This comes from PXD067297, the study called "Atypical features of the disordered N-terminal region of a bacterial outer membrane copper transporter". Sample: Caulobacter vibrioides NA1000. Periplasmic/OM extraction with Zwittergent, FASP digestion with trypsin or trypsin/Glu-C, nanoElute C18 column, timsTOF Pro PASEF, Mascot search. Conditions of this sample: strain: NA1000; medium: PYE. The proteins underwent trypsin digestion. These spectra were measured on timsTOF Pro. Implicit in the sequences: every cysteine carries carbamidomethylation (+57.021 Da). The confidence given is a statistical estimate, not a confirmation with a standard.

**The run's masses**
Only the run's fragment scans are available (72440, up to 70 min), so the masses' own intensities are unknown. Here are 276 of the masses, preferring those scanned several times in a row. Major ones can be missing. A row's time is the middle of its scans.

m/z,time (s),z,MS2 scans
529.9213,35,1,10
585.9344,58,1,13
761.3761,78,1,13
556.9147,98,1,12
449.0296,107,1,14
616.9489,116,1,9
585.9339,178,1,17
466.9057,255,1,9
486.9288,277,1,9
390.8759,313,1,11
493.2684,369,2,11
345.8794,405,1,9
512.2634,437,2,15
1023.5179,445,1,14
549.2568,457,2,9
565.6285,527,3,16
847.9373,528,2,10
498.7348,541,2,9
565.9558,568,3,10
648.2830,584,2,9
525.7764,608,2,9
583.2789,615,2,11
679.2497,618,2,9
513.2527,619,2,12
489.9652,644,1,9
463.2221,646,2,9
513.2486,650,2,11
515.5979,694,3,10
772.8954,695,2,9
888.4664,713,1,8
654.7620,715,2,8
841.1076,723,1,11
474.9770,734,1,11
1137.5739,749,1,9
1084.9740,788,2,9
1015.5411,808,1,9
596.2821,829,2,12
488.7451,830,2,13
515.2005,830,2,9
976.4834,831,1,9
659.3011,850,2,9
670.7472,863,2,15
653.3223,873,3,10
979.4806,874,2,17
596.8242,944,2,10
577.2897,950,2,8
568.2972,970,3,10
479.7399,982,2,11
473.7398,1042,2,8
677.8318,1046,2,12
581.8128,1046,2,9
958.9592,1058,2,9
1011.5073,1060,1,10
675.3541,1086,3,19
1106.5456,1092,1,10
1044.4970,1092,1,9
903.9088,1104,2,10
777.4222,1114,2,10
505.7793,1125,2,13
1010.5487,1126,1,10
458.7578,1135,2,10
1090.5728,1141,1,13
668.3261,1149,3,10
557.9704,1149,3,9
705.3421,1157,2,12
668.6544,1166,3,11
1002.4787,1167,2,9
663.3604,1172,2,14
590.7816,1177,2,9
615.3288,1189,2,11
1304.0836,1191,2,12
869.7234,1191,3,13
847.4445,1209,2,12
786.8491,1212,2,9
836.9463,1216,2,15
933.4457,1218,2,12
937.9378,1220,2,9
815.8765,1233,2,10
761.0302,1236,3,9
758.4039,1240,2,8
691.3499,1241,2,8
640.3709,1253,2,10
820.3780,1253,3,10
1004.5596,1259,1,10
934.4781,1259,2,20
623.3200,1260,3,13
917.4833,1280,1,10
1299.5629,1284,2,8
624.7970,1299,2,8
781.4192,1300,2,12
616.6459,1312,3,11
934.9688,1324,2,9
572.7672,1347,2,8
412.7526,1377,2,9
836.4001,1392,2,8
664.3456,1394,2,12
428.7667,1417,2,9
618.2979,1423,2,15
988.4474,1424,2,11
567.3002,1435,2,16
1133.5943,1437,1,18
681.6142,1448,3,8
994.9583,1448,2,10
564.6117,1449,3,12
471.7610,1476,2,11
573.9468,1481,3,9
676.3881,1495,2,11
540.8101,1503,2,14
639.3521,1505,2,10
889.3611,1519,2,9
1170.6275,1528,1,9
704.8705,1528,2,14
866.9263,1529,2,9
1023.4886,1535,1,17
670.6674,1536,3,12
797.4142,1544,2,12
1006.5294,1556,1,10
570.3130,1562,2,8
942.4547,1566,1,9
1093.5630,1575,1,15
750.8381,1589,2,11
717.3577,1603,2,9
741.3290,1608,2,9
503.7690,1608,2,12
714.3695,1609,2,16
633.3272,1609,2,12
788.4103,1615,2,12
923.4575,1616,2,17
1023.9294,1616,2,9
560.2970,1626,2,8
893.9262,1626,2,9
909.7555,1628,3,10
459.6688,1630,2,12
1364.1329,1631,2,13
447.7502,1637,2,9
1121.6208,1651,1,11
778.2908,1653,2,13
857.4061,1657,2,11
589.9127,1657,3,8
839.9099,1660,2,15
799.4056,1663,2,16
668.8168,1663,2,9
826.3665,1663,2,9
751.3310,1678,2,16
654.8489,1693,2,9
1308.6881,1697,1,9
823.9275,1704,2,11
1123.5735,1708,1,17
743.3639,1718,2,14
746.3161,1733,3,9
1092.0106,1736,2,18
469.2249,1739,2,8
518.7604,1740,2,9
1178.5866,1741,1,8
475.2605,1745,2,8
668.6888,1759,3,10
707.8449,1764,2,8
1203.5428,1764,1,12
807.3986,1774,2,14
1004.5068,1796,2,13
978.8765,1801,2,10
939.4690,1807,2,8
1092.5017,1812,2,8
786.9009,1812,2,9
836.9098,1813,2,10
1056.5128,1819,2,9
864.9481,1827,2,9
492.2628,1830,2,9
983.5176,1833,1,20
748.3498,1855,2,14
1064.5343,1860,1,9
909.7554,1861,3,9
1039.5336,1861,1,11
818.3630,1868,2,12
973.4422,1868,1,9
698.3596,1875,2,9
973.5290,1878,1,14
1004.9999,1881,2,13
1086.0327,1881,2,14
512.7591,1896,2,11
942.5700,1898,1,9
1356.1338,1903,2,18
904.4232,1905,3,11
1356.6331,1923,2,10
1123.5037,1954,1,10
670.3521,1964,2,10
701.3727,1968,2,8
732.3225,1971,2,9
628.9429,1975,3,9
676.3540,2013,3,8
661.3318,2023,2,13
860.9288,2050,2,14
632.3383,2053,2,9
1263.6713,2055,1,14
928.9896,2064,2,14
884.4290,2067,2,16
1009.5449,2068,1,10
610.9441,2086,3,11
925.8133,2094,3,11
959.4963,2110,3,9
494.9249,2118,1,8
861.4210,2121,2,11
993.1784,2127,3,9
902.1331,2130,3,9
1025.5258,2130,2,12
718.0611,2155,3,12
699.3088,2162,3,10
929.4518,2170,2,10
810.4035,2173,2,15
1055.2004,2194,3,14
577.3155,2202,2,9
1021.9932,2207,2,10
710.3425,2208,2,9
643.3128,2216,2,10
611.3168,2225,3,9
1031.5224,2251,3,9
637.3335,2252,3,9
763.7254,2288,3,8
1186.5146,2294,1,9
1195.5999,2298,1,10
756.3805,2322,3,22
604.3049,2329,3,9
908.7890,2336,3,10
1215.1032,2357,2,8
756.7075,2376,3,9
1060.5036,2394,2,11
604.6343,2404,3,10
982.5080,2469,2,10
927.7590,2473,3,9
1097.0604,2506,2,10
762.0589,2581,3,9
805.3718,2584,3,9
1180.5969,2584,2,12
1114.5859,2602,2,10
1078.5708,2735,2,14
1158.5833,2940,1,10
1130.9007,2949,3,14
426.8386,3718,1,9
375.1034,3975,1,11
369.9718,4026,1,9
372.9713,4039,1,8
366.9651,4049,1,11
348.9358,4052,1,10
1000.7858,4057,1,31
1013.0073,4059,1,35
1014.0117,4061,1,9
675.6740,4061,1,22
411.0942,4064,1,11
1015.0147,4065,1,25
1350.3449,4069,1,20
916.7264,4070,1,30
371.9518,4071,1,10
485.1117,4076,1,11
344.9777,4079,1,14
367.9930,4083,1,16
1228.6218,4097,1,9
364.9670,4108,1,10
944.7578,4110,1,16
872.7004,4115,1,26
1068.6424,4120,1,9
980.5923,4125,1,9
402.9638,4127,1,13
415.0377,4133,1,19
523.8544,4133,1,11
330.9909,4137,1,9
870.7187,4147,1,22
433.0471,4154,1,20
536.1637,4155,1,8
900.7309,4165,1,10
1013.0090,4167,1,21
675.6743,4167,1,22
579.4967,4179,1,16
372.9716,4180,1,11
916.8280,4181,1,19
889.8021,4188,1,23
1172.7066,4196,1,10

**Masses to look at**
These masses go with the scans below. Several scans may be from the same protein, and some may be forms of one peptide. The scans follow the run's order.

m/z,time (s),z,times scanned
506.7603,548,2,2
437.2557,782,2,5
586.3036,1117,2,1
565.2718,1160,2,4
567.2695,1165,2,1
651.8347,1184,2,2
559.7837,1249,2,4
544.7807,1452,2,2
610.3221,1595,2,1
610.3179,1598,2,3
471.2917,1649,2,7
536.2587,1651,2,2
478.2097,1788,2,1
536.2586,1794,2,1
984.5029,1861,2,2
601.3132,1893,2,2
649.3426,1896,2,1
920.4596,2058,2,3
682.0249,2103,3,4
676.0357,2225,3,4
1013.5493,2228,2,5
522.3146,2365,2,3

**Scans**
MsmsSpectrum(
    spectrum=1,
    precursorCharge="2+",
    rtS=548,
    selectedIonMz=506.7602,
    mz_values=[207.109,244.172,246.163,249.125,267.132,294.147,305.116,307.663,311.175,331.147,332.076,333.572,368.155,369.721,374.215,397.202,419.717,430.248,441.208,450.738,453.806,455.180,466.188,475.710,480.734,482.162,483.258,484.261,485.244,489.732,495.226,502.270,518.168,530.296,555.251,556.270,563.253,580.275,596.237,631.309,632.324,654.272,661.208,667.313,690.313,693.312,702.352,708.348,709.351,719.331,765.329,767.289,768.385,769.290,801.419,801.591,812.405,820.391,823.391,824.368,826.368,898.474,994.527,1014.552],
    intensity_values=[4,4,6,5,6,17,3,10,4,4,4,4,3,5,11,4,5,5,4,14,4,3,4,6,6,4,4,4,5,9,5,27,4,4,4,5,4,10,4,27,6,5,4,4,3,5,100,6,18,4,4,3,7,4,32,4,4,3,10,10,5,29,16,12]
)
Suggested sequence: NPVAEQQAR, probability 99%
Identified fragments: 702.352 (y6), 801.419 (y7), 898.474 (y8), 502.270 (y4), 631.309 (y5), 294.147 (b3-NH3), 374.215 (y3), 485.244 (y4-NH3), 311.175 (b3), 484.261 (y4-H2O), 820.391 (b8-H2O)

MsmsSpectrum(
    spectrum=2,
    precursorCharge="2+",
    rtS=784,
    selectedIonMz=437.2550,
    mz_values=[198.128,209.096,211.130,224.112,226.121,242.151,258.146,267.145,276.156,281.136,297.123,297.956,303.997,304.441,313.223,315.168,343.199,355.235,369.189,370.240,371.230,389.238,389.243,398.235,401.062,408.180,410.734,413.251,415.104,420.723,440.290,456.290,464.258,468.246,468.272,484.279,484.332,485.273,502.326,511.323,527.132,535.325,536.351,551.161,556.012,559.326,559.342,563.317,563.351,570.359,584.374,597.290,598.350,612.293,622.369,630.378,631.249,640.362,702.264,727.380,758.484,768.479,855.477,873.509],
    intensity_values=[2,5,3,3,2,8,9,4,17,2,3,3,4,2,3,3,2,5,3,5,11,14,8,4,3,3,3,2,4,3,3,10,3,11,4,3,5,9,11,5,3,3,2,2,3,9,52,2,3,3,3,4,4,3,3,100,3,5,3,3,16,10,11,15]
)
Suggested sequence: DKAGLLEK, probability 99%
Identified fragments: 630.378 (y6), 559.342 (y5), 276.156 (y2), 758.484 (y7), 873.509 (precursor), 389.238 (y3), 371.230 (y3-H2O), 468.246 (b5-NH3), 502.326 (y4), 258.146 (y2-H2O), 485.273 (b5), 242.151 (int AGL), 355.235 (int AGLL), 598.350 (b6), 315.168 (b3), 570.359 (a6), 226.121 (b2-H2O)

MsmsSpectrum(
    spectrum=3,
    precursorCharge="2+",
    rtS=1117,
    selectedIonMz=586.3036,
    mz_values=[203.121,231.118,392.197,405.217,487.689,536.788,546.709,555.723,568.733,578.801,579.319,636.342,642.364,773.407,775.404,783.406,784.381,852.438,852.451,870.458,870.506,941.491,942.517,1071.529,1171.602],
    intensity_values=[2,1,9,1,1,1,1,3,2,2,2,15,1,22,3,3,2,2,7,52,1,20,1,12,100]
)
Suggested sequence: VMAPHGLQYR, probability 99%
Identified fragments: 1171.602 (precursor), 870.458 (y7), 773.407 (y6), 941.491 (y8), 636.342 (y5), 579.319 (y4), 203.121 (a2), 231.118 (b2)

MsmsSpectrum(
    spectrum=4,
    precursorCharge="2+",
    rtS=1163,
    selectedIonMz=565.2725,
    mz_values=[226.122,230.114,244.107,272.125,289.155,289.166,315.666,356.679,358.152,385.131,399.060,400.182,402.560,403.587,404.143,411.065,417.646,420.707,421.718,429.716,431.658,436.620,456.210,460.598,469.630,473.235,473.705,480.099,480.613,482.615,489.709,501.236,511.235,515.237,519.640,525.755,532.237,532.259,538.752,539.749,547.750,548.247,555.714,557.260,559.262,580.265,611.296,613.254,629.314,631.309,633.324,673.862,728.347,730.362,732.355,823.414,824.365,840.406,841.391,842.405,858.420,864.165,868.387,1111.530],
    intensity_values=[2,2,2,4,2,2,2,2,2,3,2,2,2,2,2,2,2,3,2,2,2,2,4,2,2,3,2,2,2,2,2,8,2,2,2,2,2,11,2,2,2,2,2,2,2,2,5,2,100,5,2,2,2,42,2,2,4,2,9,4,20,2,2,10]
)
Suggested sequence: GDVQTPGWNR, probability 99%
Identified fragments: 629.314 (y5), 730.362 (y6), 858.420 (y7), 532.259 (y4), 841.391 (b8), 501.236 (b5), 824.365 (b8-NH3), 272.125 (b3), 420.707 (y7-H2O^2+), 473.235 (a5), 230.114 (int QT), 289.166 (y2), 515.237 (y4-NH3), 400.182 (b4), 429.716 (y7^2+), 840.406 (y7-H2O), 356.679 (y6-H2O^2+), 244.107 (int GW), 580.265 (b6-H2O), 358.152 (int GWN)

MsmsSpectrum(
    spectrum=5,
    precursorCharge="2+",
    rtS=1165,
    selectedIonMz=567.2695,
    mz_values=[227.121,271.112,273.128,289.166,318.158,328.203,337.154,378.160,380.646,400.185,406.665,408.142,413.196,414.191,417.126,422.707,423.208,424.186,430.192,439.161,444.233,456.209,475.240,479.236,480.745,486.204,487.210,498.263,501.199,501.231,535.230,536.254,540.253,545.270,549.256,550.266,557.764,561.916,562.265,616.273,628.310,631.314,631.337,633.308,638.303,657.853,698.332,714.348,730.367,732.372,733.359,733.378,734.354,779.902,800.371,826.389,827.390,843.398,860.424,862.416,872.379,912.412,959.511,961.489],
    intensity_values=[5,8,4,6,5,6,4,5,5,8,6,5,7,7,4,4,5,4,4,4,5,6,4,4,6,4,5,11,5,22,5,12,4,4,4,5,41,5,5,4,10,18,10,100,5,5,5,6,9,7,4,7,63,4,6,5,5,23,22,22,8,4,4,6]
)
Against scan 4, this peptide measures about 3.99 Da heavier. The peaks in common include scan 4's b4, b5 and y2. Shifted by that mass: scan 4's y4 to 536.254, y5 to 633.308, y6 to 734.354, y7 to 862.416.
Suggested sequence: GDVQTPGW[Trp->Kynurenin]NR, probability 85%
Identified fragments: 633.308 (y5), 734.354 (y6), 862.416 (y7), 501.231 (b5), 536.254 (y4), 400.185 (b4), 289.166 (y2), 961.489 (y8), 479.236 (y3), 616.273 (y5-NH3), 422.707 (y7-H2O^2+)

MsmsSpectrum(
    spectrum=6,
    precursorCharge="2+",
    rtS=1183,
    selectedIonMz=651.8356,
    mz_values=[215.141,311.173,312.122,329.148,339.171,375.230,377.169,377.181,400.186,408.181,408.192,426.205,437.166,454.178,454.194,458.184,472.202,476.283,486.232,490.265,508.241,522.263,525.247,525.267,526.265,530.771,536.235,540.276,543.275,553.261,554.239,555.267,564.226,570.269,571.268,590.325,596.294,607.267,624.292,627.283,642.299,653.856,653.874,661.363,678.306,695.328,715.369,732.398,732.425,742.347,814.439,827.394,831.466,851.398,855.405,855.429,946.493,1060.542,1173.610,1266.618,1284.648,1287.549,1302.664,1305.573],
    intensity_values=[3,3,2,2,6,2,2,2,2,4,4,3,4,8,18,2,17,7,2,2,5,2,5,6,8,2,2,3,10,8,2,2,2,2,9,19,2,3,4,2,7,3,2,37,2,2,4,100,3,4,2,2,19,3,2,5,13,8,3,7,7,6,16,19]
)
Suggested sequence: ELNDVAANTTVR, probability 99%
Identified fragments: 732.398 (y7), 661.363 (y6), 590.325 (y5), 831.466 (y8), 454.194 (b4-H2O), 472.202 (b4), 1302.664 (precursor), 946.493 (y9), 543.275 (a5), 571.268 (b5), 553.261 (b5-H2O), 1060.542 (y10), 476.283 (y4), 642.299 (b6), 339.171 (b3-H2O), 715.369 (y7-NH3), 624.292 (b6-H2O), 215.141 (a2), 1173.610 (y11), 554.239 (b5-NH3), 522.263 (y10-NH3^2+), 695.328 (b7-H2O), 814.439 (y8-NH3), 375.230 (y3), 827.394 (b8), 530.771 (y10^2+)

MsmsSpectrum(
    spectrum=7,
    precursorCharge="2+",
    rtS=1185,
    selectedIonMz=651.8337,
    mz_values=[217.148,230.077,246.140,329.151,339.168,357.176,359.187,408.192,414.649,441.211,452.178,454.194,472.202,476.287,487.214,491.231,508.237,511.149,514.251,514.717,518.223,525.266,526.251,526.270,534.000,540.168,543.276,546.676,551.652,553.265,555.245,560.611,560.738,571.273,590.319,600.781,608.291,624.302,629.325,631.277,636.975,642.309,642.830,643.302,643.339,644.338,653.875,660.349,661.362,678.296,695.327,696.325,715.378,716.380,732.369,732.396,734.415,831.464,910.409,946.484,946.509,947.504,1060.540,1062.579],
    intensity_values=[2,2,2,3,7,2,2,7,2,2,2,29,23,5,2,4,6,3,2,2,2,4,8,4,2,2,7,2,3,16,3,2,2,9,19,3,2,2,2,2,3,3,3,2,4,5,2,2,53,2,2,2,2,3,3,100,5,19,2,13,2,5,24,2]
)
The same precursor as scan 6 and at about the same time. Recurring here: that scan's b6, y4, y5, y6, y7, y8, y9 and y10.
Suggested sequence: ELNDVAANTTVR, probability 99%
Identified fragments: 732.396 (y7), 661.362 (y6), 454.194 (b4-H2O), 1060.540 (y10), 472.202 (b4), 590.319 (y5), 831.464 (y8), 553.265 (b5-H2O), 946.484 (y9), 571.273 (b5), 339.168 (b3-H2O), 543.276 (a5), 476.287 (y4), 644.338 (y6-NH3), 642.830 (precursor-H2O^2+), 642.309 (b6), 696.325 (b7-NH3), 230.077 (int ND), 357.176 (b3), 715.378 (y7-NH3), 624.302 (b6-H2O), 695.327 (b7-H2O), 910.409 (b9-H2O)

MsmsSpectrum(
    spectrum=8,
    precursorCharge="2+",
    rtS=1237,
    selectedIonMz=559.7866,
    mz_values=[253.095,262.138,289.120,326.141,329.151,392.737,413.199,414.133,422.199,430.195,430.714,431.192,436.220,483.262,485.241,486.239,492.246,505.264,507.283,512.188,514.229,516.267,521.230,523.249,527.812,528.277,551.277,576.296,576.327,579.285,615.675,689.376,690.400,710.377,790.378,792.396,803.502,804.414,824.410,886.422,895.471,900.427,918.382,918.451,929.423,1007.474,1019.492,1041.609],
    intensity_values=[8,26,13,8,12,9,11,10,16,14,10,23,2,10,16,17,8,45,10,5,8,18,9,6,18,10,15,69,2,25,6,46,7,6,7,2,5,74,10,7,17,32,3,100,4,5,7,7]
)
Suggested sequence: SINDIAAATDK, probability 99%
Identified fragments: 918.451 (y9), 804.414 (y8), 576.296 (y6), 689.376 (y7), 505.264 (y5), 900.427 (y9-H2O), 262.138 (y2), 516.267 (y10^2+), 551.277 (precursor-NH3^2+), 430.195 (b4)

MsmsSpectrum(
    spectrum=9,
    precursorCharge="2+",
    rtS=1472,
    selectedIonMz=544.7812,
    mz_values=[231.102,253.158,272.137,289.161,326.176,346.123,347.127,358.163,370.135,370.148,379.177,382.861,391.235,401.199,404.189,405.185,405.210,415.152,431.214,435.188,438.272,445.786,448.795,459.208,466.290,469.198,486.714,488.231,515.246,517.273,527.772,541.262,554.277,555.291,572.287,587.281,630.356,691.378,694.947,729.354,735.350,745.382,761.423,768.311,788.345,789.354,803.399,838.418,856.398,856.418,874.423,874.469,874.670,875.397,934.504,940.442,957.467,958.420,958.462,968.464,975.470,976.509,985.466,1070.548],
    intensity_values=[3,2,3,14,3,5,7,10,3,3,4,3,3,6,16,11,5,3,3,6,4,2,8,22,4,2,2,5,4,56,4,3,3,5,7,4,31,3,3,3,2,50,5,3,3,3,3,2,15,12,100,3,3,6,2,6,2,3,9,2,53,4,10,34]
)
Suggested sequence: LTQ[Deamidated]DLIDNR, probability 99%
Identified fragments: 874.423 (y7), 517.273 (y4), 975.470 (y8), 745.382 (y6), 630.356 (y5), 459.208 (b4), 404.189 (y3), 289.161 (y2), 856.418 (y7-H2O), 358.163 (int Q[Deamidated]DL), 572.287 (b5), 346.123 (int TQ[Deamidated]D), 554.277 (b5-H2O), 431.214 (a4), 272.137 (y2-NH3), 957.467 (y8-H2O)

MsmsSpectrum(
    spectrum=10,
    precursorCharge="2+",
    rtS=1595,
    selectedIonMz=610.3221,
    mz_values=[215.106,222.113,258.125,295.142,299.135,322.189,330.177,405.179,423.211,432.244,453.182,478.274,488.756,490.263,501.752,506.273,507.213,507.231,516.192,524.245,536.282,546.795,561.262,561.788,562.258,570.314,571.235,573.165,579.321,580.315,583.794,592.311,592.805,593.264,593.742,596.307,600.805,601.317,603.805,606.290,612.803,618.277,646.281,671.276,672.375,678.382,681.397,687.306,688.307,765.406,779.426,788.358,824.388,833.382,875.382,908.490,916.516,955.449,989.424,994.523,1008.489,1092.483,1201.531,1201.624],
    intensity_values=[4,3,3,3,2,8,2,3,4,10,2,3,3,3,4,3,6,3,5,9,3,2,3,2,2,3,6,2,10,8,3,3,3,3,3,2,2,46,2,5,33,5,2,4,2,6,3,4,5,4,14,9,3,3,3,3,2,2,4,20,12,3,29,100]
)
Suggested sequence: QPSQTVFGIDK, probability 99%
Identified fragments: 601.317 (precursor-H2O^2+), 994.523 (y9), 779.426 (y7), 579.321 (y5), 432.244 (y4), 524.245 (b5-H2O), 678.382 (y6), 488.756 (y9-H2O^2+), 295.142 (b3-H2O)

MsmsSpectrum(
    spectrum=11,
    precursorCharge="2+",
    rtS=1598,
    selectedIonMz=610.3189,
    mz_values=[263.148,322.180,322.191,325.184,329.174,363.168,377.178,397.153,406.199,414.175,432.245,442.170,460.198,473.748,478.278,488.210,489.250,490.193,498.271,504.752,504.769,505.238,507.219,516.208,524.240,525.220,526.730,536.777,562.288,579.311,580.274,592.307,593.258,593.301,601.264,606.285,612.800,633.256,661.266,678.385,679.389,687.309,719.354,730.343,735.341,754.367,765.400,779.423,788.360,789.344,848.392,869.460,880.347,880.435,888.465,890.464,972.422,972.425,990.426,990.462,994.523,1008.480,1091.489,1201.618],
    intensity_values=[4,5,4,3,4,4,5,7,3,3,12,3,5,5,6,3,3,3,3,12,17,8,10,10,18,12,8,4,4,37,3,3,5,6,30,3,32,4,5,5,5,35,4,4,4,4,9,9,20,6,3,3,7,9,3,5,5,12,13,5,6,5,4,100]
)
Same precursor as scan 10 and at about the same time. The peaks in common include scan 10's y4, y5, y6, y7 and y9.
Suggested sequence: QPSQTVFGIDK, probability 99%
Identified fragments: 579.311 (y5), 524.240 (b5-H2O), 432.245 (y4), 525.220 (b5-NH3), 779.423 (y7), 994.523 (y9), 890.464 (y8-NH3), 678.385 (y6), 562.288 (y5-NH3), 489.250 (y9-NH3^2+)

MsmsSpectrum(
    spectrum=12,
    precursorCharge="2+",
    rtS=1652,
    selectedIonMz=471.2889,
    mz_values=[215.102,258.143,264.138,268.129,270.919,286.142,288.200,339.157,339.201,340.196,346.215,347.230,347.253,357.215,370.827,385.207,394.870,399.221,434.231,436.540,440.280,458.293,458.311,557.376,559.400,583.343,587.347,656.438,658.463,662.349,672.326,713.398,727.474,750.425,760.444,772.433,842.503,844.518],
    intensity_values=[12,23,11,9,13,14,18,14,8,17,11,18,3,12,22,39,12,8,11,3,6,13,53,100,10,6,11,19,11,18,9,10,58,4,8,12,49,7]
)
Suggested sequence: VDAVVIVAR, probability 99%
Identified fragments: 557.376 (y5), 727.474 (y7), 458.311 (y4), 842.503 (y8), 385.207 (b4), 258.143 (a3), 656.438 (y6), 286.142 (b3), 215.102 (b2), 357.215 (a4), 268.129 (b3-H2O)

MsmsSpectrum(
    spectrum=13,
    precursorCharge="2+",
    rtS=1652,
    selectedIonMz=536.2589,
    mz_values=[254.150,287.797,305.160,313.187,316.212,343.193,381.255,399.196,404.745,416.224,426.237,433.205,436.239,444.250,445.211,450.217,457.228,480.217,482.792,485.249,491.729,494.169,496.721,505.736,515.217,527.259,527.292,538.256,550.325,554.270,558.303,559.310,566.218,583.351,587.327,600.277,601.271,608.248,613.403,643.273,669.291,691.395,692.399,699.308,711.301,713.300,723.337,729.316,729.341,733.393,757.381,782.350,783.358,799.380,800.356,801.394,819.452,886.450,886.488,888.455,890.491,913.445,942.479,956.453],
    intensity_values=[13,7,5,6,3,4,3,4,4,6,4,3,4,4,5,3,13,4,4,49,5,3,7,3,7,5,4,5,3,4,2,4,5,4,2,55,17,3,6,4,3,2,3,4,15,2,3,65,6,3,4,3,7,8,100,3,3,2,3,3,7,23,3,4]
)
Suggested sequence: GTLAEN[Deamidated]YFR, probability 99%
Identified fragments: 800.356 (y6), 729.316 (y5), 600.277 (y4), 485.249 (y3), 913.445 (y7), 711.301 (y5-H2O), 254.150 (b3-H2O), 457.228 (y7^2+), 305.160 (y2-NH3), 527.259 (precursor-H2O^2+), 343.193 (b4), 782.350 (y6-H2O)

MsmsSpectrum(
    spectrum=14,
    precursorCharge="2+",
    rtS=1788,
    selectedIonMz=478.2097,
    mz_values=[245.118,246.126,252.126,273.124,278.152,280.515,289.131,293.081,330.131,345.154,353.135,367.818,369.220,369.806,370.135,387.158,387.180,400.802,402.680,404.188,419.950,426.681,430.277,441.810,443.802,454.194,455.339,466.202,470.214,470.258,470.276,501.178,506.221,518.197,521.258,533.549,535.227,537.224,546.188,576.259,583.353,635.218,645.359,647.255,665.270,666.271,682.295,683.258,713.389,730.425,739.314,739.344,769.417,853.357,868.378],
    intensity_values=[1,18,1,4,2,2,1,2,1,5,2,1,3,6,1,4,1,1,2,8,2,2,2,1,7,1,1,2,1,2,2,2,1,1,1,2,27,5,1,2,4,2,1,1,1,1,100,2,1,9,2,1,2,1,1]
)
Suggested sequence: SWFMNDR, probability 99%
Identified fragments: 682.295 (y5), 535.227 (y4), 246.126 (a2), 404.188 (y3), 387.158 (y3-NH3), 666.271 (b5), 868.378 (y6), 665.270 (y5-NH3), 518.197 (y4-NH3)

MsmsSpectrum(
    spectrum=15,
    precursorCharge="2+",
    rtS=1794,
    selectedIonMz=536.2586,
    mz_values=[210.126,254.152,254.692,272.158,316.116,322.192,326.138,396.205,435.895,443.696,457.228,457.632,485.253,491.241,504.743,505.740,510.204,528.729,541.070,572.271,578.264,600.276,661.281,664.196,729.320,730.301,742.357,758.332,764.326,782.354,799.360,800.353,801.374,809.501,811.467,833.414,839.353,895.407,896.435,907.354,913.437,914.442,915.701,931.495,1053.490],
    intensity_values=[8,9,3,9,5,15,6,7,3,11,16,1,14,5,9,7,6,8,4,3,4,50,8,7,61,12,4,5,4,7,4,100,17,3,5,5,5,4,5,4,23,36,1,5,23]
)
The same precursor as scan 13, but 2 min later. The peaks in common include that scan's y3, y4, y5, y6, y7 and y7^2+.
Suggested sequence: GTLAEN[Deamidated]YFR, probability 99%
Identified fragments: 800.353 (y6), 729.320 (y5), 600.276 (y4), 913.437 (y7), 457.228 (y7^2+), 322.192 (y2), 485.253 (y3), 272.158 (b3), 254.152 (b3-H2O), 782.354 (y6-H2O), 316.116 (int AEN[Deamidated])

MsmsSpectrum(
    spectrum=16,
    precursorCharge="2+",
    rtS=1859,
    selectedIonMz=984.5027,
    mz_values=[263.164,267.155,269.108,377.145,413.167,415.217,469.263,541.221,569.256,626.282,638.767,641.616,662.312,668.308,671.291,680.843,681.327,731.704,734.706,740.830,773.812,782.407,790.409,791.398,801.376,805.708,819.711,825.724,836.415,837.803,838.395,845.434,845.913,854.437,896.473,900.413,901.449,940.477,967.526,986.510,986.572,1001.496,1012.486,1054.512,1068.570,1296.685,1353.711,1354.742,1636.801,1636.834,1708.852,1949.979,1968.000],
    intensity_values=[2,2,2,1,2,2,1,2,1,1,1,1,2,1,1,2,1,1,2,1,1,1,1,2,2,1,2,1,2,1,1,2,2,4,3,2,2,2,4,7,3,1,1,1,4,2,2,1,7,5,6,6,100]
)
Suggested sequence: FLAGPEGEVTATVGSYNKK, probability 99%
Identified fragments: 1636.801 (y16), 1068.570 (y10), 967.526 (y9), 854.437 (y17^2+), 896.473 (y8), 845.913 (y17-NH3^2+), 845.434 (y17-H2O^2+), 1296.685 (y12), 1353.711 (y13), 801.376 (b8), 790.409 (y15^2+), 1001.496 (b10), 1054.512 (b11-H2O)

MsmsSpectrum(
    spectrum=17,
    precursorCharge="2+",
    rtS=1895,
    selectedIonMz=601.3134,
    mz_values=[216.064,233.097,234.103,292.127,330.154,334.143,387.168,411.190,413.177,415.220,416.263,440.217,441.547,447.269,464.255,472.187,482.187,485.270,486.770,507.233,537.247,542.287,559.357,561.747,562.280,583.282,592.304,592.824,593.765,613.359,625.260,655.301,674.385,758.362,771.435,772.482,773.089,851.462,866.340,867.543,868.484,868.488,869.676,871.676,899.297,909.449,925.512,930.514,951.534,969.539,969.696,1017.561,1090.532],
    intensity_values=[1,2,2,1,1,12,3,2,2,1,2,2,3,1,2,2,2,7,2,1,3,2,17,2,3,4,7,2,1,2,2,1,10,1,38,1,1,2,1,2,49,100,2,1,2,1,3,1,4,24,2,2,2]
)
Suggested sequence: TMTPPDIGLTR, probability 99%
Identified fragments: 868.488 (y8), 771.435 (y7), 969.539 (y9), 559.357 (y5), 334.143 (b3), 674.385 (y6), 485.270 (y9^2+), 592.304 (precursor-H2O^2+), 951.534 (y9-H2O), 233.097 (b2), 625.260 (b6-H2O), 851.462 (y8-NH3), 411.190 (int TPPD)

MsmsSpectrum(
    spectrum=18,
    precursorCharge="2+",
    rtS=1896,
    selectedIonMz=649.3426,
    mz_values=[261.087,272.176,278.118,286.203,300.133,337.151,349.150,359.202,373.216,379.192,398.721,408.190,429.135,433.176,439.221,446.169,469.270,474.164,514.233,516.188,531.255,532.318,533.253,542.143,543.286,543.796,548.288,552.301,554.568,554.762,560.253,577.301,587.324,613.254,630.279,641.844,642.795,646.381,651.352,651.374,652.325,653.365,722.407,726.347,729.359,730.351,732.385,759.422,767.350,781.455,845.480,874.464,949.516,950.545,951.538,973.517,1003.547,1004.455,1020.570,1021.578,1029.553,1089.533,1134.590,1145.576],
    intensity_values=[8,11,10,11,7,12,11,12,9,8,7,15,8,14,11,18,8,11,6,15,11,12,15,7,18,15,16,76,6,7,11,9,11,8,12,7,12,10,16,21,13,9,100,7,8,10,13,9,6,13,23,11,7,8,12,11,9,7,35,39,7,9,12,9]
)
Suggested sequence: YNANLAVIYEK, probability 99%
Identified fragments: 722.407 (y6), 552.301 (y4), 1021.578 (y9 iso1), 1020.570 (y9), 651.374 (y5), 446.169 (b4-NH3), 630.279 (b6-NH3), 439.221 (y3), 349.150 (b3), 278.118 (b2), 1003.547 (y9-NH3), 261.087 (b2-NH3), 729.359 (b7-NH3), 300.133 (int NAN), 949.516 (y8)

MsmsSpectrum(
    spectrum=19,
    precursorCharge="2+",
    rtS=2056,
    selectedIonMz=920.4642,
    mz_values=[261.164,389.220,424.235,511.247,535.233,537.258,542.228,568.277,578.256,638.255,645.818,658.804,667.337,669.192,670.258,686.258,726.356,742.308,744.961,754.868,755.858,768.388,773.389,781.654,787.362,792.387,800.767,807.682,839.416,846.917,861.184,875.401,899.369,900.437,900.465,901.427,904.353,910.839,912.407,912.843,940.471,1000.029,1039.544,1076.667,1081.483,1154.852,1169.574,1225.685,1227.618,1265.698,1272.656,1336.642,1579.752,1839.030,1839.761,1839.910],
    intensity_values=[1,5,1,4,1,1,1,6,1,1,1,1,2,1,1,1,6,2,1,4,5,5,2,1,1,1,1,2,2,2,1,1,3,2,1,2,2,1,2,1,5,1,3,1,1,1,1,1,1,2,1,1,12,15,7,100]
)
Relative to scan 16, the neutral mass is about 128.08 Da lighter. Moved by the same mass, divided by the ion's charge: that scan's y8 to 768.388 (y7 here), y10 to 940.471 (y9 here), y15^2+ to 726.356 (y14^2+ here).
Suggested sequence: FLAGPEGEVTATVGSYNK, probability 99%
Identified fragments: 1839.910 (precursor), 1579.752 (b16), 726.356 (y14^2+), 568.277 (y5), 389.220 (b4), 940.471 (y9), 768.388 (y7), 754.868 (y15^2+), 511.247 (y4), 1039.544 (y10), 667.337 (y6), 846.917 (y17^2+), 900.437 (b9), 839.416 (y8), 261.164 (b2), 1336.642 (y13-H2O), 1272.656 (b13)

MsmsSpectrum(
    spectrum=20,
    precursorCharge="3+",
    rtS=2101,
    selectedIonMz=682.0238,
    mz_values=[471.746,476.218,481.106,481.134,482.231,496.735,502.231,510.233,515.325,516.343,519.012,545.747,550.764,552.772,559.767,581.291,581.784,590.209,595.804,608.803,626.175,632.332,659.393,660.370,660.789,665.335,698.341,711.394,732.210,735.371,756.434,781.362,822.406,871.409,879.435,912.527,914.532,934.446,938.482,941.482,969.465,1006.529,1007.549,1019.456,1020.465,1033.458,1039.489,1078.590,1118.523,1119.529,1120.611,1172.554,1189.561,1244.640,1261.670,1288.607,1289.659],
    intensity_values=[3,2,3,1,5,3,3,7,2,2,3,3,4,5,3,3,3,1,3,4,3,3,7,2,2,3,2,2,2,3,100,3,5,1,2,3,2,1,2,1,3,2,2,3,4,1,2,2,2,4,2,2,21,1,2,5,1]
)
Suggested sequence: VAPGTHTASFYGVPGSLNIR, probability 90%
Identified fragments: 756.434 (y7), 1189.561 (b12), 659.393 (y6), 822.406 (b9), 1288.607 (b13), 912.527 (y9), 735.371 (b8), 969.465 (b10), 515.325 (y4), 941.482 (a10)

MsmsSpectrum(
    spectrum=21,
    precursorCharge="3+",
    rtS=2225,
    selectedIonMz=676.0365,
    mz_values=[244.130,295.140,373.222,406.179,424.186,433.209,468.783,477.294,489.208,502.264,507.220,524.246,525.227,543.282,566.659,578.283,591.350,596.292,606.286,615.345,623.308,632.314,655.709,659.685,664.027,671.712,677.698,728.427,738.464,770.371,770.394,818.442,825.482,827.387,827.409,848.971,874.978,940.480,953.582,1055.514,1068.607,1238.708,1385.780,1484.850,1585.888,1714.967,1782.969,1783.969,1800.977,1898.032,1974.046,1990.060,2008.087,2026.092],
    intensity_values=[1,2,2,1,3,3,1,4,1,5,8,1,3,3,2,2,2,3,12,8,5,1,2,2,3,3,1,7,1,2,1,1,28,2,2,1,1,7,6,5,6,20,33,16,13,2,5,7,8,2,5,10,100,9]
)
Against scan 10, the neutral mass is about 806.46 Da heavier. Shifted by that mass: that scan's y4 to 1238.708 (y11 here), y5 to 1385.780 (y12 here), y6 to 1484.850 (y13 here), y7 to 1585.888 (y14 here), y9 to 1800.977 (y16 here).
Suggested sequence: QPSQTVFGIDKPLIETPR, probability 99%
Identified fragments: 1385.780 (y12), 825.482 (y7), 1238.708 (y11), 1484.850 (y13), 1585.888 (y14), 2026.092 (precursor), 1800.977 (y16), 615.345 (y5), 940.480 (b9-H2O), 728.427 (y6), 1783.969 (y16-NH3), 953.582 (y8), 1068.607 (y9), 1782.969 (y16-H2O), 1055.514 (b10-H2O), 502.264 (y4), 623.308 (b6-H2O), 477.294 (y8^2+), 525.227 (b5-NH3), 424.186 (b4-NH3), 433.209 (int FGID), 295.140 (b3-H2O), 1898.032 (y17), 827.409 (b8-H2O), 373.222 (y3), 591.350 (y10^2+), 244.130 (int DK), 818.442 (b15-H2O^2+), 524.246 (b5-H2O), 848.971 (y15-NH3^2+), 770.394 (b7-H2O), 468.783 (y8-NH3^2+)

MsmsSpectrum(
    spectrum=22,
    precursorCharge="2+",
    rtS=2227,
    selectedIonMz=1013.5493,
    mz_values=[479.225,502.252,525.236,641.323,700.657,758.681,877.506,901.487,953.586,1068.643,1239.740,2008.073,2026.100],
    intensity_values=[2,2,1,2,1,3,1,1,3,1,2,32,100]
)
Suggested sequence: QPSQTVFGIDKPLIETPR, probability 60%
Identified fragments: 2026.100 (precursor), 953.586 (y8), 502.252 (y4), 641.323 (b6), 525.236 (b5-NH3)

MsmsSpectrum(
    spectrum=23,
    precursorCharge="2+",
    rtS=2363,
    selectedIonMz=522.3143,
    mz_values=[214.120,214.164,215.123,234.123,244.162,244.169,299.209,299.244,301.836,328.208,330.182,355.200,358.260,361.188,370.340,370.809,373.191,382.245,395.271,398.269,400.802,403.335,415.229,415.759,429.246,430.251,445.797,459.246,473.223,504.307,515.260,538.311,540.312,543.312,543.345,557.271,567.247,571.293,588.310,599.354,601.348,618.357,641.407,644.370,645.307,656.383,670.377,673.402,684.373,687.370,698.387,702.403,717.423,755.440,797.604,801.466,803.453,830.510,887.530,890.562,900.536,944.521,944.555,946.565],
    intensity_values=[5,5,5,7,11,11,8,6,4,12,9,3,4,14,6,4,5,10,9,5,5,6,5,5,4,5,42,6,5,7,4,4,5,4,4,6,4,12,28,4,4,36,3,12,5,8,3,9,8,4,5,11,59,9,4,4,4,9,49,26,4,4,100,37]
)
Suggested sequence: VGGLVNFIPK, probability 99%
Identified fragments: 944.555 (y9), 717.423 (y6), 887.530 (y8), 618.357 (y5), 361.188 (int VNF), 244.169 (y2), 830.510 (y7), 540.312 (b6), 415.759 (y7^2+), 214.120 (b3), 687.370 (b7)

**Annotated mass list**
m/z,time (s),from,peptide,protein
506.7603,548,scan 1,NPVAEQQAR,mcpA
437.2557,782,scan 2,DKAGLLEK,TonB dependent receptor (A0A0H3C9W4)
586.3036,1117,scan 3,VMAPHGLQYR,TonB-dependent receptor (A0A0H3CBQ7)
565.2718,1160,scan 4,GDVQTPGWNR,TonB dependent receptor (A0A0H3C9W4)
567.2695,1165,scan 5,GDVQTPGW[Trp->Kynurenin]NR,TonB dependent receptor (A0A0H3C9W4)
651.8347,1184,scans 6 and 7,ELNDVAANTTVR,TonB-dependent receptor (A0A0H3CBQ7)
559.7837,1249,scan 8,SINDIAAATDK,mcpA
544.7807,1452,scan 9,LTQ[Deamidated]DLIDNR,TonB dependent receptor (A0A0H3C9W4)
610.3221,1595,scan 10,QPSQTVFGIDK,TonB dependent receptor (A0A0H3C9W4)
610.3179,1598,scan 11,QPSQTVFGIDK,TonB dependent receptor (A0A0H3C9W4)
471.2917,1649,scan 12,VDAVVIVAR,TonB dependent receptor (A0A0H3C9W4)
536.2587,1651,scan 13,GTLAEN[Deamidated]YFR,TonB dependent receptor (A0A0H3C9W4)
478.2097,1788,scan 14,SWFMNDR,TonB-dependent receptor (A0A0H3CBQ7)
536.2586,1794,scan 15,GTLAEN[Deamidated]YFR,TonB dependent receptor (A0A0H3C9W4)
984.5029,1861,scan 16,FLAGPEGEVTATVGSYNKK,TonB dependent receptor (A0A0H3C9W4)
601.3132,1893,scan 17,TMTPPDIGLTR,TonB-dependent receptor (A0A0H3CBQ7)
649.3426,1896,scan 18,YNANLAVIYEK,TonB-dependent receptor (A0A0H3CBQ7)
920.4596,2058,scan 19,FLAGPEGEVTATVGSYNK,TonB dependent receptor (A0A0H3C9W4)
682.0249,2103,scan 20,VAPGTHTASFYGVPGSLNIR,TonB dependent receptor (A0A0H3C9W4)
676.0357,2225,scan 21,QPSQTVFGIDKPLIETPR,TonB dependent receptor (A0A0H3C9W4)
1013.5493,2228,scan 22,QPSQTVFGIDKPLIETPR (uncertain),"TonB dependent receptor (A0A0H3C9W4), if the peptide is right"
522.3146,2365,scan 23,VGGLVNFIPK,TonB dependent receptor (A0A0H3C9W4)

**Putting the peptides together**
- Scans 1 and 8: 2 peptides of Chemoreceptor McpA (mcpA, Q00986). These scans cover residues 221-231 and 621-629 of its 657 residues.
- Scans 2, 4, 5, 9, 10, 11, 12, 13, 15, 16, 19, 20, 21 and 23: 11 peptides of TonB dependent receptor (CCNA_02743, A0A0H3C9W4). These scans cover residues 36-70, 94-122, 159-168, 176-194 and 261-279 of its 802 residues. Scan 22 may belong here too.
- Scans 3, 6, 7, 14, 17 and 18: 5 peptides of TonB-dependent receptor (CCNA_02895, A0A0H3CBQ7). These scans cover residues 778-787, 793-803, 863-874, 968-978 and 1057-1063 of its 1073 residues.